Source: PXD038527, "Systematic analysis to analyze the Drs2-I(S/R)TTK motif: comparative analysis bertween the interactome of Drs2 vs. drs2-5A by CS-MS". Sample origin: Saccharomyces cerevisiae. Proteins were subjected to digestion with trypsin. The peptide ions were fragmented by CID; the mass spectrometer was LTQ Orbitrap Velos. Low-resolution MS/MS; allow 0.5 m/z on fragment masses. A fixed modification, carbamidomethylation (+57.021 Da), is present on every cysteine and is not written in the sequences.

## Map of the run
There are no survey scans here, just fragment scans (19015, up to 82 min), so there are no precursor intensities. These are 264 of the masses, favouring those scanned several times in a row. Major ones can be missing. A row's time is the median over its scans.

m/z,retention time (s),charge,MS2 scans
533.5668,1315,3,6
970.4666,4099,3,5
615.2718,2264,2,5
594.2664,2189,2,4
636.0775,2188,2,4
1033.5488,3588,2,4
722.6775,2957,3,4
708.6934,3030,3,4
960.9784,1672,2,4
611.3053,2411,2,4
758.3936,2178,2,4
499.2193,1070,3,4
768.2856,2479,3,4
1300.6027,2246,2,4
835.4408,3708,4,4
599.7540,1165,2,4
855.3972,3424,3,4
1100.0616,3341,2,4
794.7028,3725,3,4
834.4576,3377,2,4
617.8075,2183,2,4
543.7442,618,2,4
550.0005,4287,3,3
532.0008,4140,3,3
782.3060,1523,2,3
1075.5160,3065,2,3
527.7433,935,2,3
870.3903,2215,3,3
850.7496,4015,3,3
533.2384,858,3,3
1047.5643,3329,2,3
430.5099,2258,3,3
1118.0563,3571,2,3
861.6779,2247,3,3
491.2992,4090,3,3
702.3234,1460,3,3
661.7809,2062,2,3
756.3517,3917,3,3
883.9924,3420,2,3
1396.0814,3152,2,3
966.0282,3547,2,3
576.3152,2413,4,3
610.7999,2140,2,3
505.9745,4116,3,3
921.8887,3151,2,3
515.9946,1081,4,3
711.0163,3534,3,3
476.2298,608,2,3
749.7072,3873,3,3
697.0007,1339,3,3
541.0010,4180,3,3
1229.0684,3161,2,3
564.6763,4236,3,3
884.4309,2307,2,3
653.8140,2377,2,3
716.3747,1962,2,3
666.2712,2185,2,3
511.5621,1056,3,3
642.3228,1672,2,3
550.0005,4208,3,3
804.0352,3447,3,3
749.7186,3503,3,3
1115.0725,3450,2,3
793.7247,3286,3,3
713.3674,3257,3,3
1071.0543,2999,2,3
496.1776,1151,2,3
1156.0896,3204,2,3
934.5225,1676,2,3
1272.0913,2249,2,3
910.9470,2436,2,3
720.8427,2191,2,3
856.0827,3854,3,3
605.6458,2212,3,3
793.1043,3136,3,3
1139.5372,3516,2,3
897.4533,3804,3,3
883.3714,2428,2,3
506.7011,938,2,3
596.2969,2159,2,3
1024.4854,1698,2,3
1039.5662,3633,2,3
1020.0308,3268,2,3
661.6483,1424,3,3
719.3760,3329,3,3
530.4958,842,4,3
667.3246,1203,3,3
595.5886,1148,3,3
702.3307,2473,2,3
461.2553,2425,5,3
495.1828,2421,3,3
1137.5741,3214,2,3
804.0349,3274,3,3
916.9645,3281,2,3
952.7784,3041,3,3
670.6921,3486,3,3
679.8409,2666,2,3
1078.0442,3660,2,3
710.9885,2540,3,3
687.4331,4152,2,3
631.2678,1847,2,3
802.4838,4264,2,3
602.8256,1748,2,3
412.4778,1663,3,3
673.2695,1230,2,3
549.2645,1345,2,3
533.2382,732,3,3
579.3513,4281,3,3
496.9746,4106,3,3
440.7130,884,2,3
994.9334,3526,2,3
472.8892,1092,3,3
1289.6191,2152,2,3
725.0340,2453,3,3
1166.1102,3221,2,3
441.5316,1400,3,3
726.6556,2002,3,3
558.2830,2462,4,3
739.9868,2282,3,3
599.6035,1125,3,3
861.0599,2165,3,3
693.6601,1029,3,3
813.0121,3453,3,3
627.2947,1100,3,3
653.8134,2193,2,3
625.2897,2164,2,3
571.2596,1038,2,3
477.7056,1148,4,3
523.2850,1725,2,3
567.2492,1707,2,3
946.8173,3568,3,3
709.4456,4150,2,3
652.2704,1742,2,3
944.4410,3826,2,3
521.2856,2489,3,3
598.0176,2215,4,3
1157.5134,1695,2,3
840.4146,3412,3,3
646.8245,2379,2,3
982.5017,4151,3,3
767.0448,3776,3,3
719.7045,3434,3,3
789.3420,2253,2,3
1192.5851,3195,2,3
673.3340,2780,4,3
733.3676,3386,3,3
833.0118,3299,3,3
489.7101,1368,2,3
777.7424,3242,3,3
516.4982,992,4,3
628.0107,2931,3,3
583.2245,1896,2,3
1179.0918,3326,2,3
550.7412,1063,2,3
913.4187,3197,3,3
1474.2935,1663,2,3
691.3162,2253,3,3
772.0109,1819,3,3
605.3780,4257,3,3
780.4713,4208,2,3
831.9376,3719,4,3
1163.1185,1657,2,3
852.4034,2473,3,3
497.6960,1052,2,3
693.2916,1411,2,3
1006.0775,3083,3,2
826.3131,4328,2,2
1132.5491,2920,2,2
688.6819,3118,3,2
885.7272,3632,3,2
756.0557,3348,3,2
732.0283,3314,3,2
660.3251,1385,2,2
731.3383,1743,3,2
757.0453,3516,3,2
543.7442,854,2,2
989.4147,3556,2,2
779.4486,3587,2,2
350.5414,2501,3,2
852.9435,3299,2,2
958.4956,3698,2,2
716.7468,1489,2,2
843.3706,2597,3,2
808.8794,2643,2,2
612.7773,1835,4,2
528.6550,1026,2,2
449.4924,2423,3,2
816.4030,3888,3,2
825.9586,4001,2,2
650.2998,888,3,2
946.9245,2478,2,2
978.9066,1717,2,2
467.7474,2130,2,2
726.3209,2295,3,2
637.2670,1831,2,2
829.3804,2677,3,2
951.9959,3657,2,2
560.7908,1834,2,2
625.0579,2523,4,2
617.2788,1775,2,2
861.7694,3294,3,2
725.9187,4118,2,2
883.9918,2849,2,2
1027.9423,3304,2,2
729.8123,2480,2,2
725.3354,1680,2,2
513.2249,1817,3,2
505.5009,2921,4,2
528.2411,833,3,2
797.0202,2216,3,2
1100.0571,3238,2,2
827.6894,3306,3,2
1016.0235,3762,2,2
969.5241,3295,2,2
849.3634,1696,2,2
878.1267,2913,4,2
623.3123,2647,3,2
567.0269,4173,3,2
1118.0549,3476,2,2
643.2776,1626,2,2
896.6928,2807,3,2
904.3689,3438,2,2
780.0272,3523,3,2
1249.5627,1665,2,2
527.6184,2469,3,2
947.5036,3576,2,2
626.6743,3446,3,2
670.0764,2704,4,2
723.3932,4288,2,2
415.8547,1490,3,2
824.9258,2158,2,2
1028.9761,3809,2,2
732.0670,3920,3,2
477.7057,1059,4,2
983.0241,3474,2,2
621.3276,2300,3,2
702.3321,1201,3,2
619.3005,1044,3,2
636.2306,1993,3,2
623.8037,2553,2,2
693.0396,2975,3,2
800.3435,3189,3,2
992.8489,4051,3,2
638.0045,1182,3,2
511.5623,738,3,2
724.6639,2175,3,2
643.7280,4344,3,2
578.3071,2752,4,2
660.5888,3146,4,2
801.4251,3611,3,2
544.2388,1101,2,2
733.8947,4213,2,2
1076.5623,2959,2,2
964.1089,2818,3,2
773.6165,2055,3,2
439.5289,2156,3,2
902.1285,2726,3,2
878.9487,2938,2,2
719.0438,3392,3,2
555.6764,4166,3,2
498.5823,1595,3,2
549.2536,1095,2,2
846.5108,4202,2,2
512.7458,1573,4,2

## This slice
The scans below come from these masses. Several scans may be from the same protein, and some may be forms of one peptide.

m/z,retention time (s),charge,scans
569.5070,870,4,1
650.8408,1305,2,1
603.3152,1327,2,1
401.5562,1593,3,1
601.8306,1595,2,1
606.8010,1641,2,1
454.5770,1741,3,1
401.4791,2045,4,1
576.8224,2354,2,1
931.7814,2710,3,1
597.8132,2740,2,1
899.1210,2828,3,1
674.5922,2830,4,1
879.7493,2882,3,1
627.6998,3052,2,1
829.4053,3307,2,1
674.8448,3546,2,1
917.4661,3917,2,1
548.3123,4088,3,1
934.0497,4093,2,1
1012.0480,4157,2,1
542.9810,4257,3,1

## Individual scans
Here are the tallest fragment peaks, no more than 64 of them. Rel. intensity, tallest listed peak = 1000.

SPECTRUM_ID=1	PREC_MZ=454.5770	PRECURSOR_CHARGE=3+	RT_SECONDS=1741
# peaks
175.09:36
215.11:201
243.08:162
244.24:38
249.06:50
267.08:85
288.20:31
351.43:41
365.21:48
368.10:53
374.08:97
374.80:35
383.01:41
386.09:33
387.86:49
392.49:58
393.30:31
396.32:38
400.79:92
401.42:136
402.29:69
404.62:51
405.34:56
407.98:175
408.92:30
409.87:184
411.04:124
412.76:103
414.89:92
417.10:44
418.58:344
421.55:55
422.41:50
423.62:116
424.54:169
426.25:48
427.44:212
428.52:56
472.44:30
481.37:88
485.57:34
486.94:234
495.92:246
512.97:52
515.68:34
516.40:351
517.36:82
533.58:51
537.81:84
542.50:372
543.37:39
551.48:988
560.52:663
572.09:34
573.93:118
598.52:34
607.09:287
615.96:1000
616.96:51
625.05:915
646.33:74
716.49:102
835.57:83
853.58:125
Possible identities: {"IEEHHTVDIIR": 0.99}
Source protein: Trafficking protein particle complex subunit 33 (TRS33, Q99394)
Peak assignments:
175.09: y1
215.11: a2
243.08: b2
288.20: y2
374.08: y9+++ or b6++
401.42: y3
414.89: b7-H2O++
427.44: y7++
481.37: b8++
486.94: y8-H2O++
495.92: y8++
516.40: y4
517.36: y4 iso1
537.81: b9++
551.48: y9-H2O++
560.52: y9++
615.96: y10-H2O++
625.05: y10++
646.33: b5
716.49: y6
835.57: y7-H2O
853.58: y7

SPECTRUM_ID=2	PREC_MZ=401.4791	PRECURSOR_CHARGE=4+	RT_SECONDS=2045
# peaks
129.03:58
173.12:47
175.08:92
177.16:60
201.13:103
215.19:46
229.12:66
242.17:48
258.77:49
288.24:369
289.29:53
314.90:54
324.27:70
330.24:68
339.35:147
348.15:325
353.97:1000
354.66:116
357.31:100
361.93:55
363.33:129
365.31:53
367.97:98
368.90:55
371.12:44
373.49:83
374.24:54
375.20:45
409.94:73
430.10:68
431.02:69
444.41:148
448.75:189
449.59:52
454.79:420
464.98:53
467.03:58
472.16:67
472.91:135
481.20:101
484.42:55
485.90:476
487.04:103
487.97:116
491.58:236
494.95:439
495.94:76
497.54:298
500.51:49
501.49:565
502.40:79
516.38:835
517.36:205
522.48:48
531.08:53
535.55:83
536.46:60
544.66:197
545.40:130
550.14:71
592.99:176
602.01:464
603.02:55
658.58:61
Compared with scan 1, the neutral mass is about 241.18 Da heavier. Recurring here: that scan's y1, y2 and y4. Shifted by that mass, divided by the ion's charge: scan 1's b2 to 484.42 (b4 here), b8++ to 602.01 (b10++ here).
Possible identities: {"LKIEEHHTVDIIR": 0.99}
Source protein: Trafficking protein particle complex subunit 33 (TRS33, Q99394)
Peak assignments:
175.08: y1
201.13: y3++
242.17: b2
288.24: y2
363.33: b9+++
444.41: b7++
454.79: y11+++
484.42: b4
485.90: b8-H2O++
494.95: b8++
497.54: y12+++
516.38: y4
517.36: y4 iso1
544.66: b9++
592.99: b10-H2O++
602.01: b10++

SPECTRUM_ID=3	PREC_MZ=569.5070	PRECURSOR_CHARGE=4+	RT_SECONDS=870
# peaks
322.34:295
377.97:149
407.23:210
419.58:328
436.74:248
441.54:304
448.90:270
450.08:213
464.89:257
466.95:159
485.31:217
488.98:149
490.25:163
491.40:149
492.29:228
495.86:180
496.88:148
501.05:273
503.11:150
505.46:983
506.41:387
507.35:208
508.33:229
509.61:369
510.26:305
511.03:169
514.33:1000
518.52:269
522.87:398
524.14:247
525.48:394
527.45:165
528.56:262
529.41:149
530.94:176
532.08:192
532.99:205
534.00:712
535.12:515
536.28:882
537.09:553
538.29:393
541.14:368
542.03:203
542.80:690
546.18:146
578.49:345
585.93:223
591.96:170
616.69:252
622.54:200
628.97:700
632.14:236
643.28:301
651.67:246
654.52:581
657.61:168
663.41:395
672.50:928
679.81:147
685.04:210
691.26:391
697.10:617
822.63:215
Possible identities: {"DATSQEN(deam)GQSTQQQQPPHHR": 0.85, "DATSQENGQ(deam)STQQQQPPHHR": 0.05}
Source protein: RNA-binding protein SRO9 (SRO9, P25567)
Peak assignments for the first candidate:
503.11: b5
510.26: b10++ or y13+++
546.18: y4
628.97: y10++
632.14: b6
643.28: y5
672.50: y11++
697.10: y18+++
822.63: y14++

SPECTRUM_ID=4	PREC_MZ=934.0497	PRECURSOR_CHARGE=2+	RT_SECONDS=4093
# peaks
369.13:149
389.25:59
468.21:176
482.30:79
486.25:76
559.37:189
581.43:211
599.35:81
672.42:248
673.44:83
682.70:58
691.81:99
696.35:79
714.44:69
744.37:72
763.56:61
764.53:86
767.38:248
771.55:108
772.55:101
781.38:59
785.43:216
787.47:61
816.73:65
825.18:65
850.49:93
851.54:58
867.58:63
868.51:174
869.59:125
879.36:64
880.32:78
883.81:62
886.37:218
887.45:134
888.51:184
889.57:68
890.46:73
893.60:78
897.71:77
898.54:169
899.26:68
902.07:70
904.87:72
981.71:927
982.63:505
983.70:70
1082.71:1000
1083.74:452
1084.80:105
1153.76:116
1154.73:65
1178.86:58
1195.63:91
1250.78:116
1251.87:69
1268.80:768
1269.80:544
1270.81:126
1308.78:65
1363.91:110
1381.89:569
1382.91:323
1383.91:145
Possible identities: {"TVDAVLN(deam)ATPIVLGLITR": 0.99}
Source protein: Phosphatidylinositol-3-phosphatase SAC1 (SAC1, P32368)
Peak assignments:
369.13: b4-H2O
389.25: y3
468.21: b5-H2O
482.30: y9-H2O++
486.25: b5
559.37: y5
581.43: b6-H2O
599.35: b6
672.42: y6
673.44: y6 iso1
696.35: b7-H2O
714.44: b7
767.38: b8-H2O
771.55: y7
785.43: b8
867.58: y8-NH3
868.51: b9-H2O
869.59: b9-H2O iso1
886.37: b9
887.45: b9 iso1
981.71: y9
982.63: y9 iso1
1082.71: y10
1083.74: y10 iso1
1153.76: y11
1154.73: y11 iso1
1195.63: b12
1250.78: y12-H2O
1251.87: y12-H2O iso1
1268.80: y12
1269.80: y12 iso1
1308.78: b13
1363.91: y13-H2O
1381.89: y13
1382.91: y13 iso1

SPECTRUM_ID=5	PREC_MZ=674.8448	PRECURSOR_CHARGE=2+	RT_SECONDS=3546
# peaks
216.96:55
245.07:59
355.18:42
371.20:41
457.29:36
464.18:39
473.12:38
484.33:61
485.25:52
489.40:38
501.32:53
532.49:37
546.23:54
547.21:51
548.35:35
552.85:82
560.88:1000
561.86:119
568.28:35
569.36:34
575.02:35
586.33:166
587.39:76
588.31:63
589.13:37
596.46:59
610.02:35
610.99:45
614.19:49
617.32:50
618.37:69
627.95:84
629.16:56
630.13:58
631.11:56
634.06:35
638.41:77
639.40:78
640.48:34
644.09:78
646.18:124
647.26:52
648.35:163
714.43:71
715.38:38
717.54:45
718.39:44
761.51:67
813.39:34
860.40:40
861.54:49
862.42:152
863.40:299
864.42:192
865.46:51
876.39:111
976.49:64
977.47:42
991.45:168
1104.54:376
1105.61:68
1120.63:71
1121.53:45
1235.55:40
Possible identities: {"IMLDDIFQEPK": 0.99}
Source protein: GTPase-activating protein GYP6 (GYP6, P32806)
Peak assignments:
245.07: b2
355.18: y3-H2O
484.33: y4-NH3
501.32: y4
552.85: y9++
588.31: b5
618.37: y10++
648.35: y5
761.51: y6
876.39: y7
976.49: b8
977.47: b8 iso1
991.45: y8
1104.54: y9
1235.55: y10

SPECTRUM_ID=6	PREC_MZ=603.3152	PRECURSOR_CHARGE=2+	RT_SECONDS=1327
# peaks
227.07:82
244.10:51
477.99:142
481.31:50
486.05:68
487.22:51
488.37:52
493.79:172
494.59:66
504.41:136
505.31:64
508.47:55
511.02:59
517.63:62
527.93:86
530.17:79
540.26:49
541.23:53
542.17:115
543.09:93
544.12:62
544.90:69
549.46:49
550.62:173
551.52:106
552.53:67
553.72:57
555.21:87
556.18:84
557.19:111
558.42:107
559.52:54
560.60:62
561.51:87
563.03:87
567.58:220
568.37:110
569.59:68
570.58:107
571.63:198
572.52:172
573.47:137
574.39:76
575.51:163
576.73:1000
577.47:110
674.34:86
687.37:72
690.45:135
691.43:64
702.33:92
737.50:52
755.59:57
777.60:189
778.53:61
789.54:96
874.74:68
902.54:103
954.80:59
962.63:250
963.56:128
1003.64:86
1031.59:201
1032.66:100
Possible identities: {"SRGQSSVSLER": 0.99}
Source protein: Protein ECM30 (ECM30, Q06673)
Peak assignments:
488.37: a5
504.41: y4
690.45: y6
691.43: y6 iso1
702.33: b7
777.60: y7
778.53: y7 iso1
789.54: b8
902.54: b9
962.63: y9
963.56: y9 iso1
1003.64: a10
1031.59: b10
1032.66: b10 iso1

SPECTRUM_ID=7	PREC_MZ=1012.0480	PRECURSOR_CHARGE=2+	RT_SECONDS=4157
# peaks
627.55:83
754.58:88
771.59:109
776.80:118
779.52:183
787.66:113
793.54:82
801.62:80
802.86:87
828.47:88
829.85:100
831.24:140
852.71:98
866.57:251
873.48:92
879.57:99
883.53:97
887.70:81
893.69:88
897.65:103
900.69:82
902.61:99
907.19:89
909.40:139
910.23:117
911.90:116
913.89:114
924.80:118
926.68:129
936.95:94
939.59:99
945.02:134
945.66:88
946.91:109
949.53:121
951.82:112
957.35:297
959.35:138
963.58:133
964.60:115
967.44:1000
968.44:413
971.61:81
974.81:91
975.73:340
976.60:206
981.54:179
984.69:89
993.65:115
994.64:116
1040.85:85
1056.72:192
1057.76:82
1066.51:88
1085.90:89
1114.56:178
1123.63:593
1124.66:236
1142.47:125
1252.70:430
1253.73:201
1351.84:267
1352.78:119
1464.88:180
Possible identities: {"IFLGQLVEGVTSNETFLR": 0.90}
Source protein: ARF guanine-nucleotide exchange factor 1 (GEA1, P47102)
Peak assignments:
754.58: b7-NH3
771.59: b7
779.52: y6
866.57: y7
883.53: b8-NH3
900.69: b8
939.59: b9-H2O
949.53: y8-H2O
967.44: y8
968.44: y8 iso1
1056.72: b10
1057.76: b10 iso1
1066.51: y9
1123.63: y10
1124.66: y10 iso1
1252.70: y11
1253.73: y11 iso1
1351.84: y12
1352.78: y12 iso1
1464.88: y13

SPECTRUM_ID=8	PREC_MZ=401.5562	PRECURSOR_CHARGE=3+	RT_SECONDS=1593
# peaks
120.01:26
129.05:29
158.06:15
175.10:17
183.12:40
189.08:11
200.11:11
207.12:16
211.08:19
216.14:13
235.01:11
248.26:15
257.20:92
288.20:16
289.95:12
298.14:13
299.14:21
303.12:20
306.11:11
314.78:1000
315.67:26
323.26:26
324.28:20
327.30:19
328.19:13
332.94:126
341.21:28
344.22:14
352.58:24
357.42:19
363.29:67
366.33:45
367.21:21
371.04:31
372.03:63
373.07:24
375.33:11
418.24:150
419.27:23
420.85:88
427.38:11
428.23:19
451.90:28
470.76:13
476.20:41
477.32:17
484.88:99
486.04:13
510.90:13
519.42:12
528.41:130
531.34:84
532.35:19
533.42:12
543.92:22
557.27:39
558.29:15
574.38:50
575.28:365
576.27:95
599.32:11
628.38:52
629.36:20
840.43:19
Possible identities: {"FSKPDPLKRD": 0.99}
Source protein: Phosphatidylinositol-3-phosphatase SAC1 (SAC1, P32368)
Peak assignments:
314.78: y5++
418.24: y3
419.27: y3 iso1
420.85: y7++
484.88: y8++
528.41: y9++
531.34: y4
532.35: y4 iso1
557.27: b5-H2O
558.29: b5-H2O iso1
575.28: b5
576.27: b5 iso1
628.38: y5
629.36: y5 iso1

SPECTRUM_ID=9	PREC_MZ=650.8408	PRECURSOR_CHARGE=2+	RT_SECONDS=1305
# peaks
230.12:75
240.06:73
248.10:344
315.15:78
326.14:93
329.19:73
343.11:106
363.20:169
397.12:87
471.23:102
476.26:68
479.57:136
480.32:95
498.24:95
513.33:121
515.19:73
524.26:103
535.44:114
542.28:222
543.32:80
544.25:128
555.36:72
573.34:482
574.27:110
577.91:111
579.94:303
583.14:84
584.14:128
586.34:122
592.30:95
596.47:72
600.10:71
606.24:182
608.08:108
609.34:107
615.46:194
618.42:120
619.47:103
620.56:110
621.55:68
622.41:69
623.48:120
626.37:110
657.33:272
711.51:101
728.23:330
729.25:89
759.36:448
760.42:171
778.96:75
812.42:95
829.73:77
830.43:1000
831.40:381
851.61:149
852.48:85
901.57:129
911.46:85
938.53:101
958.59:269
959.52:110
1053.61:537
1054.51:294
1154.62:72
Possible identities: {"AAAEKADAPIDTK": 0.99}
Source protein: Glycolipid 2-alpha-mannosyltransferase (KRE2, P27809)
Peak assignments:
230.12: y2-H2O
248.10: y2
315.15: a4
329.19: b7++
343.11: b4
363.20: y3
471.23: b5
476.26: y4
524.26: b6-H2O
542.28: b6
543.32: b6 iso1
544.25: y10++
555.36: y5-H2O
573.34: y5
574.27: y5 iso1
577.91: b12++
579.94: y11++
615.46: y12++
626.37: y6-H2O
657.33: b7
728.23: b8
729.25: b8 iso1
759.36: y7
760.42: y7 iso1
812.42: y8-H2O
830.43: y8
831.40: y8 iso1
938.53: b10
958.59: y9
959.52: y9 iso1
1053.61: b11
1054.51: b11 iso1
1154.62: b12

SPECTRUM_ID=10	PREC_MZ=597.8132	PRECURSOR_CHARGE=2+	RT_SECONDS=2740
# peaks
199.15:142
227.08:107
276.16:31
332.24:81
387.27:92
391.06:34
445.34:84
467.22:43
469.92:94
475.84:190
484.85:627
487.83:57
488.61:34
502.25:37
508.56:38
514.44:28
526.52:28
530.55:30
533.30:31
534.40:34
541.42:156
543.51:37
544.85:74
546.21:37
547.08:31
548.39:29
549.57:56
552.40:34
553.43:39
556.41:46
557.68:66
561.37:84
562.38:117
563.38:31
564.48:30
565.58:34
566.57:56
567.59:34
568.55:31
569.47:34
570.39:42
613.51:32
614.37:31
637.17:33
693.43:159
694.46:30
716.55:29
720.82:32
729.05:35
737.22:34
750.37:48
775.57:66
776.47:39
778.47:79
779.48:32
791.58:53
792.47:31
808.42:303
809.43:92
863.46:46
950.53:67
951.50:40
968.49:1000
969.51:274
Possible identities: {"LICDTFINAK": 0.99}
Source protein: GTPase-activating protein GYP6 (GYP6, P32806)
Peak assignments:
199.15: a2
227.08: b2
332.24: y3
387.27: b3
445.34: y4
475.84: y8-H2O++
484.85: y8++
502.25: b4
541.42: y9++
693.43: y6
694.46: y6 iso1
750.37: b6
808.42: y7
809.43: y7 iso1
863.46: b7
950.53: y8-H2O
968.49: y8
969.51: y8 iso1

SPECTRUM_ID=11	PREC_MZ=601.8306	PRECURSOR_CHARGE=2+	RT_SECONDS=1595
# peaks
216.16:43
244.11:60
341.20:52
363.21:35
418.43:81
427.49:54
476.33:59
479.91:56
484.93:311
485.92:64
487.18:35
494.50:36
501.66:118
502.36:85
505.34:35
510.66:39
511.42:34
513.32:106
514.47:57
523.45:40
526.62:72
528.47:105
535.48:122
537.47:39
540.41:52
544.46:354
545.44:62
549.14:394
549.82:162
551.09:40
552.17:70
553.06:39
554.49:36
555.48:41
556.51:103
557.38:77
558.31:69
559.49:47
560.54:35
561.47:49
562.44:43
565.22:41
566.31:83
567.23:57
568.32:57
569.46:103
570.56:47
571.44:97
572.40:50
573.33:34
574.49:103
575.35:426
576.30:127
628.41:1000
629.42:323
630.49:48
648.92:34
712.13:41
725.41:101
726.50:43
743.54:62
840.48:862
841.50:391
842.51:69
Same neutral mass as scan 8, in a different charge state and at about the same time. Recurring here: that scan's b5, y3, y5, y8++ and y9++.
Possible identities: {"FSKPDPLKRD": 0.99}
Source protein: Phosphatidylinositol-3-phosphatase SAC1 (SAC1, P32368)
Peak assignments:
363.21: b3
418.43: y3
484.93: y8++
513.32: y4-H2O
528.47: y9++
535.48: b9++
575.35: b5
576.30: b5 iso1
628.41: y5
629.42: y5 iso1
725.41: y6-H2O
743.54: y6
840.48: y7
841.50: y7 iso1

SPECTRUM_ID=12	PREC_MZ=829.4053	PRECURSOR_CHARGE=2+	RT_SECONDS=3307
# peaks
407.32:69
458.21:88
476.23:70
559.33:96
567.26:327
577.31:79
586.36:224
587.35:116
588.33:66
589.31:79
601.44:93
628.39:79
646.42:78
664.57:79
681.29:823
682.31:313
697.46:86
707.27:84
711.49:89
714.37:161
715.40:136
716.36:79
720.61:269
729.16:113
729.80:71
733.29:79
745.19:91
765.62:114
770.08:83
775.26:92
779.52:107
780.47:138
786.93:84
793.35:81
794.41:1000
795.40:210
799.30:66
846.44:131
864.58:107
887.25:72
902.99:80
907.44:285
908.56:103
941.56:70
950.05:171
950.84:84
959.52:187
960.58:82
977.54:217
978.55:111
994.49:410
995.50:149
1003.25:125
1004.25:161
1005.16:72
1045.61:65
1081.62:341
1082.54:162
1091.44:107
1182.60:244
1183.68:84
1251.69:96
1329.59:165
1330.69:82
Possible identities: {"SIQFTSSLLNCTMR": 0.99}
Source protein: Protein ECM30 (ECM30, Q06673)
Peak assignments:
407.32: y3
458.21: b4-H2O
476.23: b4
559.33: b5-H2O
567.26: y4
577.31: b5
646.42: b6-H2O
681.29: y5
682.31: y5 iso1
733.29: b7-H2O
794.41: y6
795.40: y6 iso1
846.44: b8-H2O
864.58: b8
907.44: y7
908.56: y7 iso1
959.52: b9-H2O
960.58: b9-H2O iso1
977.54: b9
978.55: b9 iso1
994.49: y8
995.50: y8 iso1
1081.62: y9
1082.54: y9 iso1
1091.44: b10
1182.60: y10
1183.68: y10 iso1
1251.69: b11
1329.59: y11
1330.69: y11 iso1

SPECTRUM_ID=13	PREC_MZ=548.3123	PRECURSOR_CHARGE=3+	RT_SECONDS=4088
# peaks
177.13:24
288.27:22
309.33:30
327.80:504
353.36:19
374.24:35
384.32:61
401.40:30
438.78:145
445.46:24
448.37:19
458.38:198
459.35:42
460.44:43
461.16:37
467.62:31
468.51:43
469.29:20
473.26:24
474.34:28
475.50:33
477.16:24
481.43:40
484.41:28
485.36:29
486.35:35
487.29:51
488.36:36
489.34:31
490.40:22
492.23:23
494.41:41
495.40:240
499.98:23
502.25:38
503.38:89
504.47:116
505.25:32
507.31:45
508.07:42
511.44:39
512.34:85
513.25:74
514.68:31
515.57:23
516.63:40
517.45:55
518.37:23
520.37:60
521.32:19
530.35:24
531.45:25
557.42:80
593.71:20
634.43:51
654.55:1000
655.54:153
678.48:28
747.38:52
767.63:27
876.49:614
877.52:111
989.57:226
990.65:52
Possible identities: {"M(ox)IEPFLEIPVGIIR": 0.98}
Source protein: Trafficking protein particle complex subunit 33 (TRS33, Q99394)
Peak assignments:
288.27: y2
327.80: y6++
401.40: y3
438.78: b7++
458.38: y4
459.35: y4 iso1
487.29: b4
495.40: b8++
557.42: y5
634.43: b5
654.55: y6
655.54: y6 iso1
678.48: b12++
747.38: b6
767.63: y7
876.49: b7
877.52: b7 iso1
989.57: b8
990.65: b8 iso1

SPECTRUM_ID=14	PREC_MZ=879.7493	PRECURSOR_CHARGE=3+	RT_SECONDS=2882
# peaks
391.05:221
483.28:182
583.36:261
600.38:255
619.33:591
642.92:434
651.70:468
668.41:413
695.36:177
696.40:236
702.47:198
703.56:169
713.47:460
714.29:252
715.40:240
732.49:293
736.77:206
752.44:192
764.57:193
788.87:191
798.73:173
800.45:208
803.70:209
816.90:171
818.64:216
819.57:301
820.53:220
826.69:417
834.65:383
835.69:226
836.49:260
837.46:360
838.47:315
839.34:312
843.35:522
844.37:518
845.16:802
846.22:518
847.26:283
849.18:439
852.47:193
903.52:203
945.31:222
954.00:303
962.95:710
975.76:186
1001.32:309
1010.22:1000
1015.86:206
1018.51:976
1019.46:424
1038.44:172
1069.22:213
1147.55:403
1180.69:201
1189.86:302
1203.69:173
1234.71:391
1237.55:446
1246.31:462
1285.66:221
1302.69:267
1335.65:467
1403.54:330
Possible identities: {"QISGDVISSDSNVTSEN(deam)GNINNMIK": 0.95}
Source protein: Trafficking protein particle complex subunit 33 (TRS33, Q99394)
Peak assignments:
483.28: b5-H2O
583.36: b6-NH3
600.38: b6
619.33: y5
642.92: b13-H2O++
651.70: b13++
668.41: y12++
695.36: b7-H2O
696.40: b7-NH3
702.47: b14++
713.47: b7
714.29: b7 iso1
732.49: y6
800.45: b8
818.64: y15++
903.52: y8
962.95: y18++
1010.22: b20++
1018.51: y9
1069.22: y20++
1147.55: y10
1180.69: b23-H2O++
1189.86: b23++
1203.69: b12
1234.71: y11
1246.31: b24++
1302.69: b13
1335.65: y12
1403.54: b14

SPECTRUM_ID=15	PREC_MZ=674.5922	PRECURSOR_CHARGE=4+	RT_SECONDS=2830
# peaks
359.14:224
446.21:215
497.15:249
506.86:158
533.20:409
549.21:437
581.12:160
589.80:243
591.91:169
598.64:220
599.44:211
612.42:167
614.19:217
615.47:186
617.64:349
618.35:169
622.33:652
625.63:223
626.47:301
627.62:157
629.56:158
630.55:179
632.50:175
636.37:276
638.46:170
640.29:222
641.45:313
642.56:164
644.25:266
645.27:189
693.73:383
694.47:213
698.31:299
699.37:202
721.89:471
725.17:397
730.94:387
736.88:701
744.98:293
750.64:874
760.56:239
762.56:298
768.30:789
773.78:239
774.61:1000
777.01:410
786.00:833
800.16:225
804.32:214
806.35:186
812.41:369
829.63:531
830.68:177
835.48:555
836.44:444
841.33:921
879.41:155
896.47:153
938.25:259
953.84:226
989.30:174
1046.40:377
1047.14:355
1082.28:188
Possible identities: {"SSSILLNHCIALVRPEDADASSPSR": 0.99}
Source protein: Protein ECM30 (ECM30, Q06673)
Peak assignments:
359.14: y3
446.21: y4
506.86: b9++
533.20: y5
615.47: y17+++
644.25: y12++
693.73: y13++
698.31: b7-NH3 or b19+++
721.89: b20+++
736.88: y20+++
750.64: y14++
786.00: y15++
812.41: y22+++ or b23+++
841.33: y23+++ or b24+++
896.47: b16++
953.84: b17++
989.30: b18++
1046.40: b19++
1082.28: b20++

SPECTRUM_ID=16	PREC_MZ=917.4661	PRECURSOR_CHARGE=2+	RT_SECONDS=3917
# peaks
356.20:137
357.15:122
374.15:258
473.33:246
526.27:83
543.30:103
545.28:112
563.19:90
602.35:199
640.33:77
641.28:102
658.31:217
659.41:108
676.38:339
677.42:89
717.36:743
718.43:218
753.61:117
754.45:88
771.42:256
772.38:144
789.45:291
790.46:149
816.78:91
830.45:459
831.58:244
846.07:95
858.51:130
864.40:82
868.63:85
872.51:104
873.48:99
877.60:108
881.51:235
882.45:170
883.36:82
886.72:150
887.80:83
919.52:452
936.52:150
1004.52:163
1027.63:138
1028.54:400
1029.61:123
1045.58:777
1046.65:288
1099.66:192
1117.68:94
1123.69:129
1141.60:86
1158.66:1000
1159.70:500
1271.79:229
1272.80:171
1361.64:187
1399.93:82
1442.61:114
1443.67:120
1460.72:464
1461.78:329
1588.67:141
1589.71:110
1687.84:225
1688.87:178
Possible identities: {"DSMTQILQSIDEVQVK": 0.99}
Source protein: Mannosyltransferase KTR6 (KTR6, P54070)
Peak assignments:
356.20: y3-H2O
374.15: y3
473.33: y4
545.28: b5-H2O
563.19: b5
602.35: y5
658.31: b6-H2O
659.41: b6-H2O iso1
676.38: b6
677.42: b6 iso1
717.36: y6
718.43: y6 iso1
771.42: b7-H2O
789.45: b7
790.46: b7 iso1
830.45: y7
831.58: y7 iso1
1004.52: b9
1028.54: y9-NH3
1029.61: y9-NH3 iso1
1045.58: y9
1046.65: y9 iso1
1099.66: b10-H2O
1117.68: b10
1141.60: y10-NH3
1158.66: y10
1159.70: y10 iso1
1271.79: y11
1272.80: y11 iso1
1361.64: b12
1399.93: y12
1442.61: b13-H2O
1443.67: b13-NH3
1460.72: b13
1461.78: b13 iso1
1588.67: b14
1589.71: b14 iso1
1687.84: b15
1688.87: b15 iso1

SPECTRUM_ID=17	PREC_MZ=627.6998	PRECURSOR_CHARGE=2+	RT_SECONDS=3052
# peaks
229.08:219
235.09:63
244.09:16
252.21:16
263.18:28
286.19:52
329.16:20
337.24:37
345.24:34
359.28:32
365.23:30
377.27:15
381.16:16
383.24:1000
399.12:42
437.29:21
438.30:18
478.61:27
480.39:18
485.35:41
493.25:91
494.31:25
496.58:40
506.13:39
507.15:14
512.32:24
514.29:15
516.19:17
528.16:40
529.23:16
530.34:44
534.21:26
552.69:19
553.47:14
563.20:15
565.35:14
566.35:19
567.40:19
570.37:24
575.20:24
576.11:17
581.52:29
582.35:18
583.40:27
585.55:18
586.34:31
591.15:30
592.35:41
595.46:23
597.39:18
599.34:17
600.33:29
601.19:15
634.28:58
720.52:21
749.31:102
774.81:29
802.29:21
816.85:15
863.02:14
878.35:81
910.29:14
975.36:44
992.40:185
Possible identities: no reliable match

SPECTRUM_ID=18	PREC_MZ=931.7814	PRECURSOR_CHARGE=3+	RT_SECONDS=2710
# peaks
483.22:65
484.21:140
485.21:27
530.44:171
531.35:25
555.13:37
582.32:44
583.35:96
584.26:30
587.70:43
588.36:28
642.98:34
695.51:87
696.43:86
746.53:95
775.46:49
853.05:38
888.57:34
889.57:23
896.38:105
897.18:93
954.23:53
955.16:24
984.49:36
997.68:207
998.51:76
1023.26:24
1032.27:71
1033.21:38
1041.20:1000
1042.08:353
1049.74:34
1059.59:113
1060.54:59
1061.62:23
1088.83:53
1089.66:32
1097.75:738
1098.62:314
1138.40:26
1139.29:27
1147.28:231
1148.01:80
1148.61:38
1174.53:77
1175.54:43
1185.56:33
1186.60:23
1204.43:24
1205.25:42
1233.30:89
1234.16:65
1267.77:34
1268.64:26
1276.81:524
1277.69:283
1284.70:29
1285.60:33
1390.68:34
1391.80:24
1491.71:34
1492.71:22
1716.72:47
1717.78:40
Relative to scan 14, the neutral mass is about 156.10 Da heavier. Moved by the same mass: that scan's y5 to 775.46 (y6 here), y6 to 888.57 (y7 here), y8 to 1059.59 (y9 here), y9 to 1174.53 (y10 here), y11 to 1390.68 (y12 here).
Possible identities: {"QISGDVISSDSNVTSEN(deam)GNINNMIKR": 0.85, "QISGDVISSDSNVTSENGN(deam)INNMIKR": 0.05}
Source protein: Trafficking protein particle complex subunit 33 (TRS33, Q99394)
Peak assignments for the first candidate:
483.22: b5-H2O
484.21: b5-NH3
485.21: b5-NH3 iso1
530.44: y9++ or y4-NH3
582.32: b6-H2O
583.35: b6-NH3
584.26: b6-NH3 iso1
695.51: b7-H2O
746.53: y13++
775.46: y6
853.05: y15++
888.57: y7
889.57: y7 iso1
896.38: b18++ or y16++
954.23: y17++
997.68: y18++
1041.20: y19++
1059.59: y9
1060.54: y9 iso1
1097.75: y20++
1147.28: y21++
1174.53: y10
1175.54: y10 iso1
1185.56: b12-H2O
1233.30: y23++
1276.81: y24++
1284.70: b13-H2O
1390.68: y12
1391.80: y12 iso1
1491.71: y13
1492.71: y13 iso1
1716.72: b17-H2O

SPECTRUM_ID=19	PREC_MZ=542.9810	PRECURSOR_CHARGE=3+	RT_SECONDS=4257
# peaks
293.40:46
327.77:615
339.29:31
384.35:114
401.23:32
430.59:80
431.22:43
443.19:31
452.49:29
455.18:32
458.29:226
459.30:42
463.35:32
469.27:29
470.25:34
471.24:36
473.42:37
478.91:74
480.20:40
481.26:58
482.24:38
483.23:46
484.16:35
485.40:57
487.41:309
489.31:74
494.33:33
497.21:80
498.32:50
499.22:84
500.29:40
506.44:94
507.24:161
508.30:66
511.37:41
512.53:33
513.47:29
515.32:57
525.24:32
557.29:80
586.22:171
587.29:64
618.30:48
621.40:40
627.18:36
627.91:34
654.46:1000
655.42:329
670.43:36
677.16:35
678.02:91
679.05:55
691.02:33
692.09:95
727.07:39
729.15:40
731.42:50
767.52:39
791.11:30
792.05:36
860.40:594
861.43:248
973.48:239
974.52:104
Relative to scan 13, the neutral mass is about 15.99 Da lighter. Recurring here: scan 13's y3, y4, y5, y6, y6++ and y7. Moved by the same mass: scan 13's b4 to 471.24, b5 to 618.30, b6 to 731.42, b7 to 860.40, b8 to 973.48.
Possible identities: {"MIEPFLEIPVGIIR": 0.99}
Source protein: Trafficking protein particle complex subunit 33 (TRS33, Q99394)
Peak assignments:
327.77: y6++
384.35: y7++
401.23: y3
458.29: y4
459.30: y4 iso1
471.24: b4
487.41: b8++
557.29: y5
618.30: b5
654.46: y6
655.42: y6 iso1
692.09: y12++
731.42: b6
767.52: y7
860.40: b7
861.43: b7 iso1
973.48: b8
974.52: b8 iso1

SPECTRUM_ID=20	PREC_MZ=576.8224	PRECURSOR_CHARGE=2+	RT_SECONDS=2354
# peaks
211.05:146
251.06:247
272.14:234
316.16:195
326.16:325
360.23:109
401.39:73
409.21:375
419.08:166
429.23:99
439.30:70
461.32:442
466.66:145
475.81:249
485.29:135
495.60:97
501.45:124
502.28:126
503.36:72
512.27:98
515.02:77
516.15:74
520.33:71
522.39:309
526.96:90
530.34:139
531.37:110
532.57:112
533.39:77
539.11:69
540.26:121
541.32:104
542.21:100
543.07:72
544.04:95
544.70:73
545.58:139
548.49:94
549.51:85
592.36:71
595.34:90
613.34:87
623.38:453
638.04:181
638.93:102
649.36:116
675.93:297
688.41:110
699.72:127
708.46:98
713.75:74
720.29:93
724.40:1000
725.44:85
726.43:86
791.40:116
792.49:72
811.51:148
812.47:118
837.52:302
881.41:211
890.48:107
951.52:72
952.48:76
Possible identities: {"SDILTTIHPR": 0.99}
Source protein: Protein ECM30 (ECM30, Q06673)
Peak assignments:
272.14: y2
316.16: b3
401.39: a4
409.21: y3
429.23: b4
475.81: y8++
502.28: a5
512.27: b5-H2O
522.39: y4
530.34: b5
613.34: b6-H2O
623.38: y5
724.40: y6
725.44: y6 iso1
726.43: b7-H2O
837.52: y7
881.41: b8

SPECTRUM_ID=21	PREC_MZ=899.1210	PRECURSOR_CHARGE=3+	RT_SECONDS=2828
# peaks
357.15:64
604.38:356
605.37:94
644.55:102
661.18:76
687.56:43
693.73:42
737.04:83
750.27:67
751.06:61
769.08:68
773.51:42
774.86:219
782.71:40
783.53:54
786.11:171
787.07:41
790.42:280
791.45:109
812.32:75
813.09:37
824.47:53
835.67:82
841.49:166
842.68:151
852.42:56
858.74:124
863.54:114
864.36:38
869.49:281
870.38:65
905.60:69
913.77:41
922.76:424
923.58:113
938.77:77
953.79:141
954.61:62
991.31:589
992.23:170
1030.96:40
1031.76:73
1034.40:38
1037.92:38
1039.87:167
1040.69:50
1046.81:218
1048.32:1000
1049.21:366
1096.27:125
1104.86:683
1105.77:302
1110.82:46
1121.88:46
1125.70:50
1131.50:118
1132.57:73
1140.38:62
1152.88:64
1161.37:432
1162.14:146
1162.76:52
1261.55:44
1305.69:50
Same neutral mass as scan 15, in a different charge state and at about the same time. Recurring here: that scan's b17++, b19++, y12++, y15++ and y20+++.
Possible identities: {"SSSILLNHCIALVRPEDADASSPSR": 0.99}
Source protein: Protein ECM30 (ECM30, Q06673)
Peak assignments:
357.15: b4-H2O
604.38: y6
605.37: y6 iso1
644.55: y12++
737.04: y20+++
774.86: y21+++ or b14-NH3++
786.11: y15++
790.42: y8
791.45: y8 iso1
841.49: y23+++ or b24+++
852.42: b8
905.60: y9
922.76: y17++
953.79: b17++
991.31: y18++
1034.40: y10
1046.81: b19++
1048.32: y19++
1104.86: y20++
1131.50: y11
1132.57: y11 iso1
1161.37: y21++

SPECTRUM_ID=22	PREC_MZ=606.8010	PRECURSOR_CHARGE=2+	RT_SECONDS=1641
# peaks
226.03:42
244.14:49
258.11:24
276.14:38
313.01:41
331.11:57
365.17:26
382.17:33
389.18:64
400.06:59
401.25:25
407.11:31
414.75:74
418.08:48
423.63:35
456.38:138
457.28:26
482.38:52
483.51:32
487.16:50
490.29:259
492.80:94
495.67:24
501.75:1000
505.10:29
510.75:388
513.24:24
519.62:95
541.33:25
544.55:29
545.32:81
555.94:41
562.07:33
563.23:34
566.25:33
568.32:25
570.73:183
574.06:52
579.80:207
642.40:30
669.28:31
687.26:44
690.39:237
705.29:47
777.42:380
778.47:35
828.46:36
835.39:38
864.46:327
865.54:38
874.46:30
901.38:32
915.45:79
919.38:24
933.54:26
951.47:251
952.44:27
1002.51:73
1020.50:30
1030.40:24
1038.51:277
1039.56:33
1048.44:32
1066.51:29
Possible identities: {"SSSSSSSITLEK": 0.99}
Source protein: Protein ECM30 (ECM30, Q06673)
Peak assignments:
244.14: b3-H2O
258.11: y2-H2O
276.14: y2
331.11: b4-H2O
389.18: y3
418.08: b5-H2O
490.29: y4
505.10: b6-H2O
510.75: y10-H2O++
519.62: y10++
563.23: y11++
690.39: y6
705.29: b8-H2O
777.42: y7
778.47: y7 iso1
864.46: y8
865.54: y8 iso1
919.38: b10-H2O
933.54: y9-H2O
951.47: y9
952.44: y9 iso1
1020.50: y10-H2O
1038.51: y10
1039.56: y10 iso1
1048.44: b11-H2O
1066.51: b11

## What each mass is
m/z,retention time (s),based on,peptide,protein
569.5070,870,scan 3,DATSQEN(deam)GQSTQQQQPPHHR (site uncertain),SRO9
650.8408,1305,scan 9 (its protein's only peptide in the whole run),AAAEKADAPIDTK,KRE2 (rests on one peptide)
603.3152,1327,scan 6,SRGQSSVSLER,ECM30
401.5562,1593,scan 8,FSKPDPLKRD,SAC1
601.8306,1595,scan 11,FSKPDPLKRD,SAC1
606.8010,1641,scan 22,SSSSSSSITLEK,ECM30
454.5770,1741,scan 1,IEEHHTVDIIR,TRS33
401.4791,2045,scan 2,LKIEEHHTVDIIR,TRS33
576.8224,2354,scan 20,SDILTTIHPR,ECM30
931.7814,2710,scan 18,QISGDVISSDSNVTSEN(deam)GNINNMIKR (site uncertain),TRS33
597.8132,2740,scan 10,LICDTFINAK,GYP6
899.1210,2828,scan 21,SSSILLNHCIALVRPEDADASSPSR,ECM30
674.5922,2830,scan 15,SSSILLNHCIALVRPEDADASSPSR,ECM30
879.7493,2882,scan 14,QISGDVISSDSNVTSEN(deam)GNINNMIK,TRS33
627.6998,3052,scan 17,no label,-
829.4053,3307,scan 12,SIQFTSSLLNCTMR,ECM30
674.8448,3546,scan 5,IMLDDIFQEPK,GYP6
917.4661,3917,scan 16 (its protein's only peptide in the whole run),DSMTQILQSIDEVQVK,KTR6 (rests on one peptide)
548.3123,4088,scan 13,M(ox)IEPFLEIPVGIIR,TRS33
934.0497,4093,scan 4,TVDAVLN(deam)ATPIVLGLITR,SAC1
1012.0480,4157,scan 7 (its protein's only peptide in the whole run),IFLGQLVEGVTSNETFLR,GEA1 (rests on one peptide)
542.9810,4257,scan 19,MIEPFLEIPVGIIR,TRS33

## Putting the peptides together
- Scans 1, 2, 13, 14, 18 and 19: 5 peptides of Trafficking protein particle complex subunit 33 (TRS33, Q99394). These scans cover residues 62-100 and 210-223 of its 268 residues.
- Scans 4, 8 and 11: 2 peptides of Phosphatidylinositol-3-phosphatase SAC1 (SAC1, P32368). These scans cover residues 189-206 and 614-623 of its 623 residues.
- Scans 5 and 10: 2 peptides of GTPase-activating protein GYP6 (GYP6, P32806). These scans cover residues 156-166 and 403-412 of its 458 residues.
- Scans 6, 12, 15, 20, 21 and 22: 5 peptides of Protein ECM30 (ECM30, Q06673). These scans cover residues 8-32, 286-299, 957-966, 1049-1059 and 1103-1114 of its 1274 residues.